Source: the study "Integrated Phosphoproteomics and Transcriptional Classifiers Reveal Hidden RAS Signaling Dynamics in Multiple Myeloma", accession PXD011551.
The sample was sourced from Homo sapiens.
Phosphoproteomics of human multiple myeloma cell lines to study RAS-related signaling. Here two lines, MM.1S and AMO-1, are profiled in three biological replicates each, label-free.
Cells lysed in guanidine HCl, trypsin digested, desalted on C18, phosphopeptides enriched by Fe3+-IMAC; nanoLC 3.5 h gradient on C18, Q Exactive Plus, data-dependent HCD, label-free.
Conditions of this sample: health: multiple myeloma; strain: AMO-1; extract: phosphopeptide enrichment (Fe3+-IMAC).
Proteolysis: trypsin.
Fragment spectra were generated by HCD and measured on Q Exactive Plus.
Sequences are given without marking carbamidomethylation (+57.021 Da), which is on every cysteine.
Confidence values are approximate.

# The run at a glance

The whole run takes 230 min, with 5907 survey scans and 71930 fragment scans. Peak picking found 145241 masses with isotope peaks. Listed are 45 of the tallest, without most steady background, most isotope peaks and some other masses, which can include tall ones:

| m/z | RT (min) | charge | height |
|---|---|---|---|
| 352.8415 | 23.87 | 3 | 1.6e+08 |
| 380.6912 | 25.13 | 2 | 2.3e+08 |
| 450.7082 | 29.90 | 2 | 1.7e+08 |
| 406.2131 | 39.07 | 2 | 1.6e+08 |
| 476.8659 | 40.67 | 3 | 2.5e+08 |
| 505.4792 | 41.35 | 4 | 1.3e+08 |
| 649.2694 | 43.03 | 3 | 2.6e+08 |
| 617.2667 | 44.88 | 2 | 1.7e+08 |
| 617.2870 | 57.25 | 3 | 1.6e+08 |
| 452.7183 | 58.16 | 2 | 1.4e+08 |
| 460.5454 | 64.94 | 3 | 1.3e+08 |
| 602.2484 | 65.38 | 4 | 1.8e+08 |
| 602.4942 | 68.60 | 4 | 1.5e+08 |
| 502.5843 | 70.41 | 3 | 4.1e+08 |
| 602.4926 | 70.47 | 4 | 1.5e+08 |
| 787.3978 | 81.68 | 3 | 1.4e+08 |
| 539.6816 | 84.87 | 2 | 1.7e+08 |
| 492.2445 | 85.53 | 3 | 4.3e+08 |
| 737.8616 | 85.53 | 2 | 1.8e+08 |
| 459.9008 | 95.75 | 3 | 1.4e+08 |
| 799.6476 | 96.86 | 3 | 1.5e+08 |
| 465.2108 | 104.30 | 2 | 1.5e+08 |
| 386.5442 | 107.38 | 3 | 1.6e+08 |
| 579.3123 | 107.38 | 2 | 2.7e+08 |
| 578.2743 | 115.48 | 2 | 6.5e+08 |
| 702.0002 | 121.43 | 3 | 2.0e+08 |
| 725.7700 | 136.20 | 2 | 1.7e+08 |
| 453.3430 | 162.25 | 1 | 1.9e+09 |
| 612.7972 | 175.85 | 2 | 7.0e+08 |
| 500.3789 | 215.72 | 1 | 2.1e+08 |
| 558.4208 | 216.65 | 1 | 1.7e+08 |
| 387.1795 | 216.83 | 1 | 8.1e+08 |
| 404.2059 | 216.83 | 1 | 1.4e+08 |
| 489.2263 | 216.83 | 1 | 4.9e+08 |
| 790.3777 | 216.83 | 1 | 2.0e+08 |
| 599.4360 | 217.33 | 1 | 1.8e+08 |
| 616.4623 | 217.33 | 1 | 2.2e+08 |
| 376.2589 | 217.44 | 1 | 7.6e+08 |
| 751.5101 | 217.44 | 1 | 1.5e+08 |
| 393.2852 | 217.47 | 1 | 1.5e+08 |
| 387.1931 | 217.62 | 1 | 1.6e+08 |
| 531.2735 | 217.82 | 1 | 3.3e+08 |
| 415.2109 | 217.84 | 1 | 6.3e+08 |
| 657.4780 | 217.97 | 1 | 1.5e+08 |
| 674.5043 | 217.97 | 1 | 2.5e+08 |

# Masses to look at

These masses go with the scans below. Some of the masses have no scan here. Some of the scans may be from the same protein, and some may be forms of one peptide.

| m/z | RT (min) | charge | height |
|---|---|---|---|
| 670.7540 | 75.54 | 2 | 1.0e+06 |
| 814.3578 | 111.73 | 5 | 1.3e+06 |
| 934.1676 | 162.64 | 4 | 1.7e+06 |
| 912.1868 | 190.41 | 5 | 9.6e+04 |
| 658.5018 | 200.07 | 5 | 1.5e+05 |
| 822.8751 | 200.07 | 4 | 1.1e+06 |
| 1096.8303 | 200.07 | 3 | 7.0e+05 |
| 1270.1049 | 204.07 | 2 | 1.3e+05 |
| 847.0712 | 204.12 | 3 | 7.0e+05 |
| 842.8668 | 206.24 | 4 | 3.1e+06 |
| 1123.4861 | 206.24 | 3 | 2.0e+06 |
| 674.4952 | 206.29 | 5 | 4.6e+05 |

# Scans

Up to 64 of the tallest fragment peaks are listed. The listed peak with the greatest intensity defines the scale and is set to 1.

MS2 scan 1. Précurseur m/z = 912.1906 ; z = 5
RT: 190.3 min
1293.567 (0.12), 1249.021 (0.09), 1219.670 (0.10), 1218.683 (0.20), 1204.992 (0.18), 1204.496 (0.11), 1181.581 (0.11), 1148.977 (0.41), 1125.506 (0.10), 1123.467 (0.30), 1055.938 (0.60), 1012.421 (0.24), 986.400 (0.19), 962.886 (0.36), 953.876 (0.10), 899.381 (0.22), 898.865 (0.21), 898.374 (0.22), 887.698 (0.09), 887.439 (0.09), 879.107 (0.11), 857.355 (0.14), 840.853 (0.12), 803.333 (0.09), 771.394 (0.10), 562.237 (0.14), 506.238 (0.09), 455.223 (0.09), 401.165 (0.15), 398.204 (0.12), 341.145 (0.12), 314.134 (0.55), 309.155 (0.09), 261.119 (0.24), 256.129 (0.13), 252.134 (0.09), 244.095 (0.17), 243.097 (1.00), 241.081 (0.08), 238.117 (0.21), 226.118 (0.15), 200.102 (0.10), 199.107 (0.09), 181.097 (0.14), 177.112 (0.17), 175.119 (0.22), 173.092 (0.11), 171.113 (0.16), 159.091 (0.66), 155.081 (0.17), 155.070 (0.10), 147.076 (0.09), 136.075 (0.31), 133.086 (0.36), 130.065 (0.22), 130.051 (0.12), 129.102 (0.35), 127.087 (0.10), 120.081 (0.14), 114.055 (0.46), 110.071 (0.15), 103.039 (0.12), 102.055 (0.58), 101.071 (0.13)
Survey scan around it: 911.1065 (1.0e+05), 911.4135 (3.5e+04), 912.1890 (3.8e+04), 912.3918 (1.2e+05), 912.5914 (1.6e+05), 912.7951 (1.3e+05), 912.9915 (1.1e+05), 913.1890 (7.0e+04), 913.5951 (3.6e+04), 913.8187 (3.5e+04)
Peak annotations:
- 175.12: y1 +R
- 986.40: y7
- 1123.47: y8 +H
- 562.24: y8 2+
- 1293.57: y10 +AV
- 840.85: y13 2+ +EEE
- 898.37: y14 2+ +D
- 962.89: y15 2+ +E
- 1012.42: y16 2+ +V
- 1055.94: y17 2+ +S
- 1148.98: y18 2+ +W
- 114.06: b1 +[Acetyl]-A
- 243.10: b2 +E
- 314.13: b3 +A
- 401.17: b4 +S
- 953.88: y15-H2O 2+
- 1204.50: y19-NH3 2+
- 127.09: internal PG-CO
- 155.08: internal PG
- 171.11: internal LG
- 173.09: internal TA
- 181.10: internal PT-H2O
- 199.11: internal PT
- 200.10: internal AQ
- 226.12: internal PGA
- 238.12: internal GPT-H2O
- 256.13: internal GPT
- 341.15: internal DPGA
- 398.20: internal PTAQ
- 101.07: immonium Q
- 102.06: immonium E
- 110.07: immonium H
- 159.09: immonium W
- 1204.99: y19-NH3 2+ 13C
Call: [Acetyl]-AEASS[Phospho]DPGAEEREELLGPTAQWSVEDEEEAVHEQCQHER (prob. 55%) / [Acetyl]-AEASSDPGAEEREELLGPT[Phospho]AQWSVEDEEEAVHEQCQHER (prob. 30%) / none of these (prob. 15%)
The fragments leave the site open.

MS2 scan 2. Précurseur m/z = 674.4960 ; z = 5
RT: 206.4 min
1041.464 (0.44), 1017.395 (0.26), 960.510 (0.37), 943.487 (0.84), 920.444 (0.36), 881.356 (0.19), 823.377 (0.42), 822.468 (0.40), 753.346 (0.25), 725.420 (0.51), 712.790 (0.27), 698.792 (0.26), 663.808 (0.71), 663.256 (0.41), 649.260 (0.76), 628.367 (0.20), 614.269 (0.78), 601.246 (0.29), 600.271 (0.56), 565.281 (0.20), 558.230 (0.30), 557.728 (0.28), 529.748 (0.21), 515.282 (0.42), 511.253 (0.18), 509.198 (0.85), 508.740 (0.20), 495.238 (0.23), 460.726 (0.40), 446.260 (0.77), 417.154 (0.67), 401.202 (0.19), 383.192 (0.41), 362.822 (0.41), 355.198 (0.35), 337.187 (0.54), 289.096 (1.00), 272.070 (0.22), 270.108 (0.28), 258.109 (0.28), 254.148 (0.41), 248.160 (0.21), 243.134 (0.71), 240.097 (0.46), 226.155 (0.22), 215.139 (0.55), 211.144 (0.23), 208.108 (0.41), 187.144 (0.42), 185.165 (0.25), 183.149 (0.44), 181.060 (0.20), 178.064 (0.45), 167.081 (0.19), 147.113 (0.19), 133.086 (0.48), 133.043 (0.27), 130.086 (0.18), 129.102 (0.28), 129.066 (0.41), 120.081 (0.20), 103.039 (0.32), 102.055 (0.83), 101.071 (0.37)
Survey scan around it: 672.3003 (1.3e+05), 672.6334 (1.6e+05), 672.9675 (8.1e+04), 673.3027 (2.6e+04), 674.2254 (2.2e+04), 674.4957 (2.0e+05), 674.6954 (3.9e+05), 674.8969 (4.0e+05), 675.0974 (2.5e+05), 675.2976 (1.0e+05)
Peak annotations:
- 147.11: y1 +K
- 248.16: y2 +T
- 446.26: y4 +PT
- 920.44: y8
- 460.73: y8 2+
- 289.10: b2 +CQ
- 417.15: b3 +Q
- 663.26: b10 2+
- 712.79: b11 2+ +V
- 129.10: y1-H2O
- 130.09: y1-NH3
- 515.28: y5-H3PO4
- 628.37: y6-H3PO4
- 725.42: y7-H3PO4
- 822.47: y8-H3PO4
- 495.24: y9-H3PO4 2+
- 272.07: b2-NH3
- 753.35: b6-H3PO4
- 1017.40: b8-H3PO4
- 509.20: b8-H3PO4 2+
- 557.73: b9-H3PO4 2+
- 614.27: b10-H3PO4 2+
- 663.81: b11-H3PO4 2+
- 133.04: a1
- 401.20: internal LEGT
- 101.07: immonium Q
- 102.06: immonium E
- 558.23: b9-H3PO4 2+ 13C
Call: CQQPRT[Phospho]PS[Phospho]PLVLEGTIEQSS[Phospho]PPLS[Phospho]PTTK (prob. 95%)

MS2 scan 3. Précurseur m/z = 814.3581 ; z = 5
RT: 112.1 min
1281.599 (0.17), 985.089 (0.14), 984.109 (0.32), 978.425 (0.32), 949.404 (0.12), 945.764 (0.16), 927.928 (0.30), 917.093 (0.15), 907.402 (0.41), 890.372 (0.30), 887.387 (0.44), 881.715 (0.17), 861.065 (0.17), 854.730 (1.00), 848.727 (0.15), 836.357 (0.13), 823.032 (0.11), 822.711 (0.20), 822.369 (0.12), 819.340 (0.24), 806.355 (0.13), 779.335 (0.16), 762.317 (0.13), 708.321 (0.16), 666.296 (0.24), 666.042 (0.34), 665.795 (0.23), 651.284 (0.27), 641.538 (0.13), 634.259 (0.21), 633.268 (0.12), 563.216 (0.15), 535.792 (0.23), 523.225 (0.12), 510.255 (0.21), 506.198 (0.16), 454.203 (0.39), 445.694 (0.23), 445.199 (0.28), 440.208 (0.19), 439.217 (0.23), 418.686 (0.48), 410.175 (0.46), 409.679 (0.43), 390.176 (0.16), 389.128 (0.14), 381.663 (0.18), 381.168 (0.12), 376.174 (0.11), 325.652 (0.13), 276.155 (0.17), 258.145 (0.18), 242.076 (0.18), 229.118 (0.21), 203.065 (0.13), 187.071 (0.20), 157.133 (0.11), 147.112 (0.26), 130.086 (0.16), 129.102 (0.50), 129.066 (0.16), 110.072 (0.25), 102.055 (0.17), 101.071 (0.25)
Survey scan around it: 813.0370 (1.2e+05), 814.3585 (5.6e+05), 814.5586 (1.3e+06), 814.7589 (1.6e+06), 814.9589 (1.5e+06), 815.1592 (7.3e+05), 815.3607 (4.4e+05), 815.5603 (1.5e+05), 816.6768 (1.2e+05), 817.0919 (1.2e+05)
Peak annotations:
- 147.11: y1 +K
- 276.16: y2 +E
- 439.22: y3 +Y
- 510.26: y4 +A
- 535.79: y9 2+
- 927.93: y16 2+
- 887.39: y22 3+
- 949.40: y24 3+ +GE
- 978.43: y25 3+ +S
- 523.23: b4
- 651.28: b6 +GA
- 779.34: b7 +Q
- 390.18: b7 2+
- 836.36: b8 +G
- 418.69: b8 2+
- 907.40: b9 +A
- 454.20: b9 2+
- 129.10: y1-H2O
- 130.09: y1-NH3
- 258.15: y2-H2O
- 1281.60: y22-H3PO4 2+
- 376.17: b3-H2O
- 506.20: b4-NH3
- 563.22: b5-NH3
- 633.27: b6-H2O
- 634.26: b6-NH3
- 762.32: b7-NH3
- 381.17: b7-H2O 2+
- 381.66: b7-NH3 2+
- 819.34: b8-NH3
- 409.68: b8-H2O 2+
- 410.18: b8-NH3 2+
- 890.37: b9-NH3
- 445.20: b9-H2O 2+
- 445.69: b9-NH3 2+
- 101.07: a1
- 129.07: internal GA
- 187.07: internal EG
- 203.07: internal DS
- 229.12: internal LD
- 389.13: internal DSGE
- 102.06: immonium E
- 110.07: immonium H
Call: QQHEGAQGALDSGEPPQCRS[Phospho]PEGEQEDRPGLHAYEK (prob. 85%) / QQHEGAQGALDS[Phospho]GEPPQCRSPEGEQEDRPGLHAYEK (prob. 5%)
The fragments leave the site open.

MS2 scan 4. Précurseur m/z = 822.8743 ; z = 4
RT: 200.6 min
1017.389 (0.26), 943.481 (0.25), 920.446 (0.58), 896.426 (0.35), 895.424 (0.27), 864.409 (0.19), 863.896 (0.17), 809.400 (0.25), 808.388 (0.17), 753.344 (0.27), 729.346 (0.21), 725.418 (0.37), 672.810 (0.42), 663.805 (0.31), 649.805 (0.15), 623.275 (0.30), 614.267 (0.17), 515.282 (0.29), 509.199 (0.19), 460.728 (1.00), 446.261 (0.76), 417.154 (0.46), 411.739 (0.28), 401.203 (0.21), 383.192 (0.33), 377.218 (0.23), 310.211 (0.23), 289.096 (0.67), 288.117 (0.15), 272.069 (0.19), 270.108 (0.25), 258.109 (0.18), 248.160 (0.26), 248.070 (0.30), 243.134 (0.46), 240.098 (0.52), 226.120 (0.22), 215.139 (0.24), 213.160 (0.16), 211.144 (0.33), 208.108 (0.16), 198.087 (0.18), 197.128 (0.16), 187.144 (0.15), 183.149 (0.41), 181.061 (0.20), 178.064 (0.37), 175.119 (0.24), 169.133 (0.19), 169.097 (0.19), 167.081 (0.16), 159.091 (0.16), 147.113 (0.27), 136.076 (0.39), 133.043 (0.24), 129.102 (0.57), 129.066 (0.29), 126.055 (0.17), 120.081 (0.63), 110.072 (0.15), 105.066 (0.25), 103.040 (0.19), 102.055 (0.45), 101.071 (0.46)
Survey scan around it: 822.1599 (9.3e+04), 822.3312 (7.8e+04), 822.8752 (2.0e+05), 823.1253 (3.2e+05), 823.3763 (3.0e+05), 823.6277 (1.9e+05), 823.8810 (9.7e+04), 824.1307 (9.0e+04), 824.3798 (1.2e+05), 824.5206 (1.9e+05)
Against scan 2, this peptide measures about 79.98 Da lighter. The peaks in common include that scan's b2, b3, y1, y2, y4, y8 and y8 2+.
Peak annotations:
- 147.11: y1 +K
- 248.16: y2 +T
- 446.26: y4 +PT
- 920.45: y8
- 460.73: y8 2+
- 289.10: b2 +CQ
- 417.15: b3 +Q
- 129.10: y1-H2O
- 515.28: y5-H3PO4
- 725.42: y7-H3PO4
- 411.74: y8-H3PO4 2+
- 272.07: b2-NH3
- 753.34: b6-H3PO4
- 1017.39: b8-H3PO4
- 509.20: b8-H3PO4 2+
- 614.27: b10-H3PO4 2+
- 663.81: b11-H3PO4 2+
- 863.90: b15-H3PO4 2+
- 133.04: a1
- 270.11: internal EGT-H2O
- 288.12: internal EGT
- 310.21: internal PLV
- 401.20: internal LEGT
- 101.07: immonium Q
- 102.06: immonium E
Call: CQQPRT[Phospho]PS[Phospho]PLVLEGTIEQSSPPLS[Phospho]PTTK (prob. 80%) / none of these (prob. 20%)

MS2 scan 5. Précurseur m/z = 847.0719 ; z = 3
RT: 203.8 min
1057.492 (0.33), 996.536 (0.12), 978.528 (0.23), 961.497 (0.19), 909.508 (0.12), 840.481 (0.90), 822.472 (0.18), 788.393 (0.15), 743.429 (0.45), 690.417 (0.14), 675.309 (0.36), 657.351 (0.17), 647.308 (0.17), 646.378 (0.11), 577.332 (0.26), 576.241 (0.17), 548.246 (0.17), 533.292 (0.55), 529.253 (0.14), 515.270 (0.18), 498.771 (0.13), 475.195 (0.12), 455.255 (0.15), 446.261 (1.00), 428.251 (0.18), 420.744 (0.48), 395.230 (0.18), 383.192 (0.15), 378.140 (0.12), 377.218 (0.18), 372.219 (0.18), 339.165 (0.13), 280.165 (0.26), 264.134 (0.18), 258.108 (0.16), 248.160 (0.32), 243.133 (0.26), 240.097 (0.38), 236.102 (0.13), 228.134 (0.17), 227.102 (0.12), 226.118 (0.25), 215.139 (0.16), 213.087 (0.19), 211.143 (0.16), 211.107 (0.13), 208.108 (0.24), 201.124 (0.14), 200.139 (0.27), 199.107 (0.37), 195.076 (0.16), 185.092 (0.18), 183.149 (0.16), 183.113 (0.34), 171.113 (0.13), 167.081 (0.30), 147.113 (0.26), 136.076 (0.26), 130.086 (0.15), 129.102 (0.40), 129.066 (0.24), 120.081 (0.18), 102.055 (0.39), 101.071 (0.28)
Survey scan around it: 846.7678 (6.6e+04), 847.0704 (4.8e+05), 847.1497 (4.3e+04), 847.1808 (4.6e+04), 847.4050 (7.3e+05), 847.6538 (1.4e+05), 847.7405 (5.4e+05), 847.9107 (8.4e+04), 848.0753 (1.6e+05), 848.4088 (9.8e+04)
Relative to scan 2, the neutral mass is about 829.25 Da lighter. Shared peaks include that scan's y1, y2 and y4.
Peak annotations:
- 147.11: y1 +K
- 248.16: y2 +T
- 446.26: y4 +PT
- 533.29: y5 +S
- 646.38: y6 +L
- 743.43: y7 +P
- 372.22: y7 2+
- 840.48: y8 +P
- 420.74: y8 2+
- 199.11: b2 +TP
- 576.24: b5 +S[Phospho]PL
- 675.31: b6 +V
- 788.39: b7 +L
- 129.10: y1-H2O
- 130.09: y1-NH3
- 428.25: y4-H2O
- 822.47: y8-H2O
- 909.51: y9-H3PO4
- 455.26: y9-H3PO4 2+
- 996.54: y10-H3PO4
- 498.77: y10-H3PO4 2+
- 577.33: b6-H3PO4
- 690.42: b7-H3PO4
- 1057.49: b10-H2O
- 171.11: a2
- 548.25: a5
- 167.08: internal SP-H2O
- 183.11: internal LS-H2O
- 183.15: internal PL-CO
- 185.09: internal SP
- 201.12: internal LS
- 211.14: internal PL
- 215.14: internal TI
- 240.10: internal EQ-H2O
- 243.13: internal LE
- 258.11: internal EQ
- 378.14: internal S[Phospho]PL
- 395.23: internal PPLS
- 475.20: internal PS[Phospho]PL
- 101.07: immonium Q
- 102.06: immonium E
Call: TPS[Phospho]PLVLEGTIEQSS[Phospho]PPLSPTTK (prob. 90%) / TPS[Phospho]PLVLEGTIEQS[Phospho]SPPLSPTTK (prob. 5%)
The fragments leave the site open.

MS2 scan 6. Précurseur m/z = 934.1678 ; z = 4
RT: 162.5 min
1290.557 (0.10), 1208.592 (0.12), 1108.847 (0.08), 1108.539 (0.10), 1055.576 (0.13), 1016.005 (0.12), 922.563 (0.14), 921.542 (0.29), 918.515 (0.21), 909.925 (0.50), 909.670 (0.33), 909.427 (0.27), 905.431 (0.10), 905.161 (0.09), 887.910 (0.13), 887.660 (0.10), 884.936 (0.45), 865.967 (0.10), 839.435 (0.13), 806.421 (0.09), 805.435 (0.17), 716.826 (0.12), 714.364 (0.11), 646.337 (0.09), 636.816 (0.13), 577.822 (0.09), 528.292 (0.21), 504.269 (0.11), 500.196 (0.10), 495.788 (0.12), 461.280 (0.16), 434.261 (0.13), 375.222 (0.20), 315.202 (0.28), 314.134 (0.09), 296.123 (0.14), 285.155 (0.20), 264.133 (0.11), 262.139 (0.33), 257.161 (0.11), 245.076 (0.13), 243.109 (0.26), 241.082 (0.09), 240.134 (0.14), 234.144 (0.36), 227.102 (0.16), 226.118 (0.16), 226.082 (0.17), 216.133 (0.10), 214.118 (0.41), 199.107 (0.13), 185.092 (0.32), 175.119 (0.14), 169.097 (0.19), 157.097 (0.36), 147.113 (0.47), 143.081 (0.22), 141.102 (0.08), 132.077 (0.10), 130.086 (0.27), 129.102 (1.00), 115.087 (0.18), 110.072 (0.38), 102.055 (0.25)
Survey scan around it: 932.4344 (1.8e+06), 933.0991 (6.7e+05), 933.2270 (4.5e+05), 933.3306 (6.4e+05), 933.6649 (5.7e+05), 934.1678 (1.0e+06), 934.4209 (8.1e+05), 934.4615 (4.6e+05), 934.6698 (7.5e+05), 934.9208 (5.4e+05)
Peak annotations:
- 147.11: y1 +K
- 234.14: y2 +S
- 434.26: y4 +SL
- 805.44: y7 +EEL
- 918.52: y8 +L
- 1055.58: y9 +H
- 528.29: y9 2+
- 577.82: y10 2+ +V
- 185.09: b2 +SP
- 314.13: b3 +E
- 500.20: b5 +GE
- 716.83: b13 2+
- 129.10: y1-H2O
- 130.09: y1-NH3
- 216.13: y2-H2O
- 296.12: b3-H2O
- 1290.56: b23-H3PO4 2+
- 157.10: a2
- 909.43: precursor-H3PO4 4+
- 102.06: immonium E
- 110.07: immonium H
- 909.67: precursor-H3PO4 4+ 13C
- 909.93: precursor-H3PO4 4+ 13C2
Call: SPEGEQEDRPGLHAYEKEDS[Phospho]DEVHLEELSLSK at M+1 (prob. 80%) / SPEGEQEDRPGLHAY[Phospho]EKEDSDEVHLEELSLSK at M+1 (prob. 5%)
The fragments leave the site open.

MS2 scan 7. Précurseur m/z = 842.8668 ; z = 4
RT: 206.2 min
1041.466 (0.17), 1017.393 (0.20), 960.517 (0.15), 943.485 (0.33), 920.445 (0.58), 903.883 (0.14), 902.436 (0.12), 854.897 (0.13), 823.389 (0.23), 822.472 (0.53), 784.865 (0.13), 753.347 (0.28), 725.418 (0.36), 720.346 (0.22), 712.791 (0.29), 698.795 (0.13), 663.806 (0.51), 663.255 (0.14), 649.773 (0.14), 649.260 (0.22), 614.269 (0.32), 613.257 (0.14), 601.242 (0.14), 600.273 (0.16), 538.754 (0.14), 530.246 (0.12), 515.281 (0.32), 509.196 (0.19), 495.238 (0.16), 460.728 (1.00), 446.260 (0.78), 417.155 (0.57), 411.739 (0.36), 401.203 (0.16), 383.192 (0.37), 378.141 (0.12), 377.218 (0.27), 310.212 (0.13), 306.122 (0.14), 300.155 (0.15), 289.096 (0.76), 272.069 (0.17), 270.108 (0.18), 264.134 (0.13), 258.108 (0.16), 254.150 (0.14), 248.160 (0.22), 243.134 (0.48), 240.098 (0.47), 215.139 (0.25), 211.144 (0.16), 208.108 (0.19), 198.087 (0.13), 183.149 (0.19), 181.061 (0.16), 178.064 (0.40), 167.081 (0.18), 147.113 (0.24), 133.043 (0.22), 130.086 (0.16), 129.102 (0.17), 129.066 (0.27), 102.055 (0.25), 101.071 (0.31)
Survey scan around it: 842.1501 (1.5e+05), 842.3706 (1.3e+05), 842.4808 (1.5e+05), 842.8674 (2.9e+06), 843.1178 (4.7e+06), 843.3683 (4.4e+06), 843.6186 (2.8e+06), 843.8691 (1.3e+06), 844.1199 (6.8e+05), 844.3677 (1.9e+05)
The same neutral mass as scan 2, at another charge and at about the same time. Shared peaks include that scan's b3, b10 2+, b11 2+, y1, y2, y4, y8 and y8 2+.
Peak annotations:
- 147.11: y1 +K
- 248.16: y2 +T
- 446.26: y4 +PT
- 613.26: y5 +S[Phospho]
- 823.39: y7 +PL
- 920.45: y8 +P
- 460.73: y8 2+
- 289.10: b2 +CQ
- 417.16: b3 +Q
- 663.26: b10 2+
- 712.79: b11 2+ +V
- 129.10: y1-H2O
- 130.09: y1-NH3
- 515.28: y5-H3PO4
- 725.42: y7-H3PO4
- 822.47: y8-H3PO4
- 902.44: y8-H2O
- 411.74: y8-H3PO4 2+
- 495.24: y9-H3PO4 2+
- 538.75: y10-H3PO4 2+
- 272.07: b2-NH3
- 753.35: b6-H3PO4
- 1017.39: b8-H3PO4
- 509.20: b8-H3PO4 2+
- 614.27: b10-H3PO4 2+
- 663.81: b11-H3PO4 2+
- 720.35: b12-H3PO4 2+
- 784.87: b13-H3PO4 2+
- 903.88: b15-H2O 2+
- 133.04: a1
- 183.15: internal PL-CO
- 211.14: internal PL
- 215.14: internal TI
- 240.10: internal EQ-H2O
- 243.13: internal LE
- 258.11: internal EQ
- 300.16: internal LEG
- 310.21: internal PLV
- 378.14: internal S[Phospho]PL
- 401.20: internal LEGT
- 101.07: immonium Q
- 102.06: immonium E
Call: CQQPRT[Phospho]PS[Phospho]PLVLEGTIEQSS[Phospho]PPLS[Phospho]PTTK (prob. 95%)

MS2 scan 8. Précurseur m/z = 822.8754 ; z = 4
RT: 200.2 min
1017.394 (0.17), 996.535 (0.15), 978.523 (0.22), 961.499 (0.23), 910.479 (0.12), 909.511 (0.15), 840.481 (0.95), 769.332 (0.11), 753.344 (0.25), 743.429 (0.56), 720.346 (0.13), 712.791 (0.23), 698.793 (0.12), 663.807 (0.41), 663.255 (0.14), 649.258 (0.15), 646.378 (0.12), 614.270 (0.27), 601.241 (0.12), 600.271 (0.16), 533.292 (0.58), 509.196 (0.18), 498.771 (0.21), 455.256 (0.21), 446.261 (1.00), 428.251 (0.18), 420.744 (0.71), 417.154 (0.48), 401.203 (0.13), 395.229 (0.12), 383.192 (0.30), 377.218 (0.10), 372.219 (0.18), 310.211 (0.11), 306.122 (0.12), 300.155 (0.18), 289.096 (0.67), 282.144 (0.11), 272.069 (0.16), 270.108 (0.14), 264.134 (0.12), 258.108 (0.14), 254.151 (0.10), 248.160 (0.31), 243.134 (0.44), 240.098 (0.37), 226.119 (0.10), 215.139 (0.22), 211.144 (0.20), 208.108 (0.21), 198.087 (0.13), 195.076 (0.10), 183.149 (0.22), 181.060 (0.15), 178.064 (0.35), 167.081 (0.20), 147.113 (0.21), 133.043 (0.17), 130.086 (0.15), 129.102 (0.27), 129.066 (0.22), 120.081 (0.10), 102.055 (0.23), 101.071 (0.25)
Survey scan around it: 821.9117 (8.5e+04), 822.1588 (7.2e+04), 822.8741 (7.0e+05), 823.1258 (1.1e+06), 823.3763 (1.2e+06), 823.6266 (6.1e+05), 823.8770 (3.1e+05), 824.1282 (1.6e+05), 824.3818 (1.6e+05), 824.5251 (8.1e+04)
Relative to scan 7, the neutral mass is about 79.97 Da lighter. Recurring here: that scan's b2, b3, b10 2+, b11 2+, y1, y2 and y4. Moved by the same mass, divided by the ion's charge: scan 7's y5 to 533.29, y7 to 743.43, y8 to 840.48, y8 2+ to 420.74.
Peak annotations:
- 147.11: y1 +K
- 248.16: y2 +T
- 446.26: y4 +PT
- 533.29: y5 +S
- 646.38: y6 +L
- 743.43: y7 +P
- 372.22: y7 2+
- 840.48: y8 +P
- 420.74: y8 2+
- 289.10: b2 +CQ
- 417.15: b3 +Q
- 663.26: b10 2+
- 712.79: b11 2+ +V
- 769.33: b12 2+ +L
- 129.10: y1-H2O
- 130.09: y1-NH3
- 428.25: y4-H2O
- 909.51: y9-H3PO4
- 455.26: y9-H3PO4 2+
- 996.54: y10-H3PO4
- 498.77: y10-H3PO4 2+
- 272.07: b2-NH3
- 753.34: b6-H3PO4
- 1017.39: b8-H3PO4
- 509.20: b8-H3PO4 2+
- 614.27: b10-H3PO4 2+
- 663.81: b11-H3PO4 2+
- 720.35: b12-H3PO4 2+
- 133.04: a1
- 183.15: internal PL-CO
- 211.14: internal PL
- 215.14: internal TI
- 226.12: internal QP
- 240.10: internal EQ-H2O
- 243.13: internal LE
- 258.11: internal EQ
- 282.14: internal LEG-H2O
- 300.16: internal LEG
- 310.21: internal PLV
- 395.23: internal PPLS
- 401.20: internal LEGT
- 101.07: immonium Q
- 102.06: immonium E
Call: CQQPRT[Phospho]PS[Phospho]PLVLEGTIEQSS[Phospho]PPLSPTTK (prob. 95%)

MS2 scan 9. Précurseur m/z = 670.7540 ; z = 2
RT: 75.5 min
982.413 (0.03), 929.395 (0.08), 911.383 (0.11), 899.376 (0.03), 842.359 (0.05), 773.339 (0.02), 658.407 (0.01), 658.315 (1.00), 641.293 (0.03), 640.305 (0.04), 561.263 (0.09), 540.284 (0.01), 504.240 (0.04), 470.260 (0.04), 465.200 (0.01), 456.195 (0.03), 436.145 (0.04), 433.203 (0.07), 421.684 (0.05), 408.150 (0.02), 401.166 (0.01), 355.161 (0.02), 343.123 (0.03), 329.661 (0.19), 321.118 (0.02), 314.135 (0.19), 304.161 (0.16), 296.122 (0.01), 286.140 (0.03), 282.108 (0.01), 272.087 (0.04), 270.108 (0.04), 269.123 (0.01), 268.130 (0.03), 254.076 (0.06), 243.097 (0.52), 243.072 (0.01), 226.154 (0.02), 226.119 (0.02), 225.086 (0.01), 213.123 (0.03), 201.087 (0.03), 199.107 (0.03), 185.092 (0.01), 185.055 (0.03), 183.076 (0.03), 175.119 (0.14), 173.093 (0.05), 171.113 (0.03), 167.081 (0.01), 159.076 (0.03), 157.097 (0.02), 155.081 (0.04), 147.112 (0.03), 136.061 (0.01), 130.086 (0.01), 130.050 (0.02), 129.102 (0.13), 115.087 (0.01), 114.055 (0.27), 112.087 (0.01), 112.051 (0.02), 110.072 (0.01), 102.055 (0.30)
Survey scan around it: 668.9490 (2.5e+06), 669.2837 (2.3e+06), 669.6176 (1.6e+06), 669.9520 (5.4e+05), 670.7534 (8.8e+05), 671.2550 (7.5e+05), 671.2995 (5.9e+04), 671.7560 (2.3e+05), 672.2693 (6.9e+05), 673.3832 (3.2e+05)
Peak annotations:
- 175.12: y1 +R
- 304.16: y2 +E
- 433.20: y3 +E
- 504.24: y4 +A
- 561.26: y5 +G
- 658.32: y6 +P
- 329.66: y6 2+
- 773.34: y7 +D
- 114.06: b1 +[Acetyl]-A
- 243.10: b2 +E
- 314.14: b3 +A
- 401.17: b4 +S
- 640.31: y6-H2O
- 641.29: y6-NH3
- 842.36: y8-H3PO4
- 421.68: y8-H3PO4 2+
- 929.40: y9-H3PO4
- 465.20: y9-H3PO4 2+
- 225.09: b2-H2O
- 296.12: b3-H2O
- 286.14: a3
- 155.08: internal PG
- 159.08: internal AS
- 173.09: internal EA-CO
- 183.08: internal EA-H2O
- 201.09: internal EA
- 226.12: internal PGA
- 270.11: internal DPG
- 355.16: internal PGAE
- 102.06: immonium E
- 112.09: immonium R-NH3
Call: [Acetyl]-AEASS[Phospho]DPGAEER (prob. 99%)

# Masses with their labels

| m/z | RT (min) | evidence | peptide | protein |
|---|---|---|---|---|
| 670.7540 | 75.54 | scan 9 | [Acetyl]-AEASS[Phospho]DPGAEER | LSP1 |
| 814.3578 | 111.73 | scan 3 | QQHEGAQGALDSGEPPQCRS[Phospho]PEGEQEDRPGLHAYEK (site uncertain) | LSP1 |
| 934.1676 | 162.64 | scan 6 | SPEGEQEDRPGLHAYEKEDS[Phospho]DEVHLEELSLSK at M+1 (site uncertain) | LSP1 |
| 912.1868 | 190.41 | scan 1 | [Acetyl]-AEASS[Phospho]DPGAEEREELLGPTAQWSVEDEEEAVHEQCQHER (site uncertain) | LSP1 |
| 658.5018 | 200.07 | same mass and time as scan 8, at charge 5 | CQQPRT[Phospho]PS[Phospho]PLVLEGTIEQSS[Phospho]PPLSPTTK | LSP1 |
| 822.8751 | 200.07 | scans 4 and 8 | CQQPRT[Phospho]PS[Phospho]PLVLEGTIEQSS[Phospho]PPLSPTTK | LSP1 |
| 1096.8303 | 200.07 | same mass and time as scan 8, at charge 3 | CQQPRT[Phospho]PS[Phospho]PLVLEGTIEQSS[Phospho]PPLSPTTK | LSP1 |
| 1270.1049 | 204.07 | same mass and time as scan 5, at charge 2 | TPS[Phospho]PLVLEGTIEQSS[Phospho]PPLSPTTK (site uncertain) | LSP1 |
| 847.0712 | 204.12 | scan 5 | TPS[Phospho]PLVLEGTIEQSS[Phospho]PPLSPTTK (site uncertain) | LSP1 |
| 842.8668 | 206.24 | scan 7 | CQQPRT[Phospho]PS[Phospho]PLVLEGTIEQSS[Phospho]PPLS[Phospho]PTTK | LSP1 |
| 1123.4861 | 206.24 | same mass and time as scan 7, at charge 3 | CQQPRT[Phospho]PS[Phospho]PLVLEGTIEQSS[Phospho]PPLS[Phospho]PTTK | LSP1 |
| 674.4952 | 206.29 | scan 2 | CQQPRT[Phospho]PS[Phospho]PLVLEGTIEQSS[Phospho]PPLS[Phospho]PTTK | LSP1 |

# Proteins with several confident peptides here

- Scans 1, 2, 3, 5, 6, 7, 8 and 9: 6 peptides of Lymphocyte-specific protein 1 (LSP1, P33241). These scans cover residues 2-40, 92-142 and 170-197 of its 339 residues. Scan 4 may belong here too.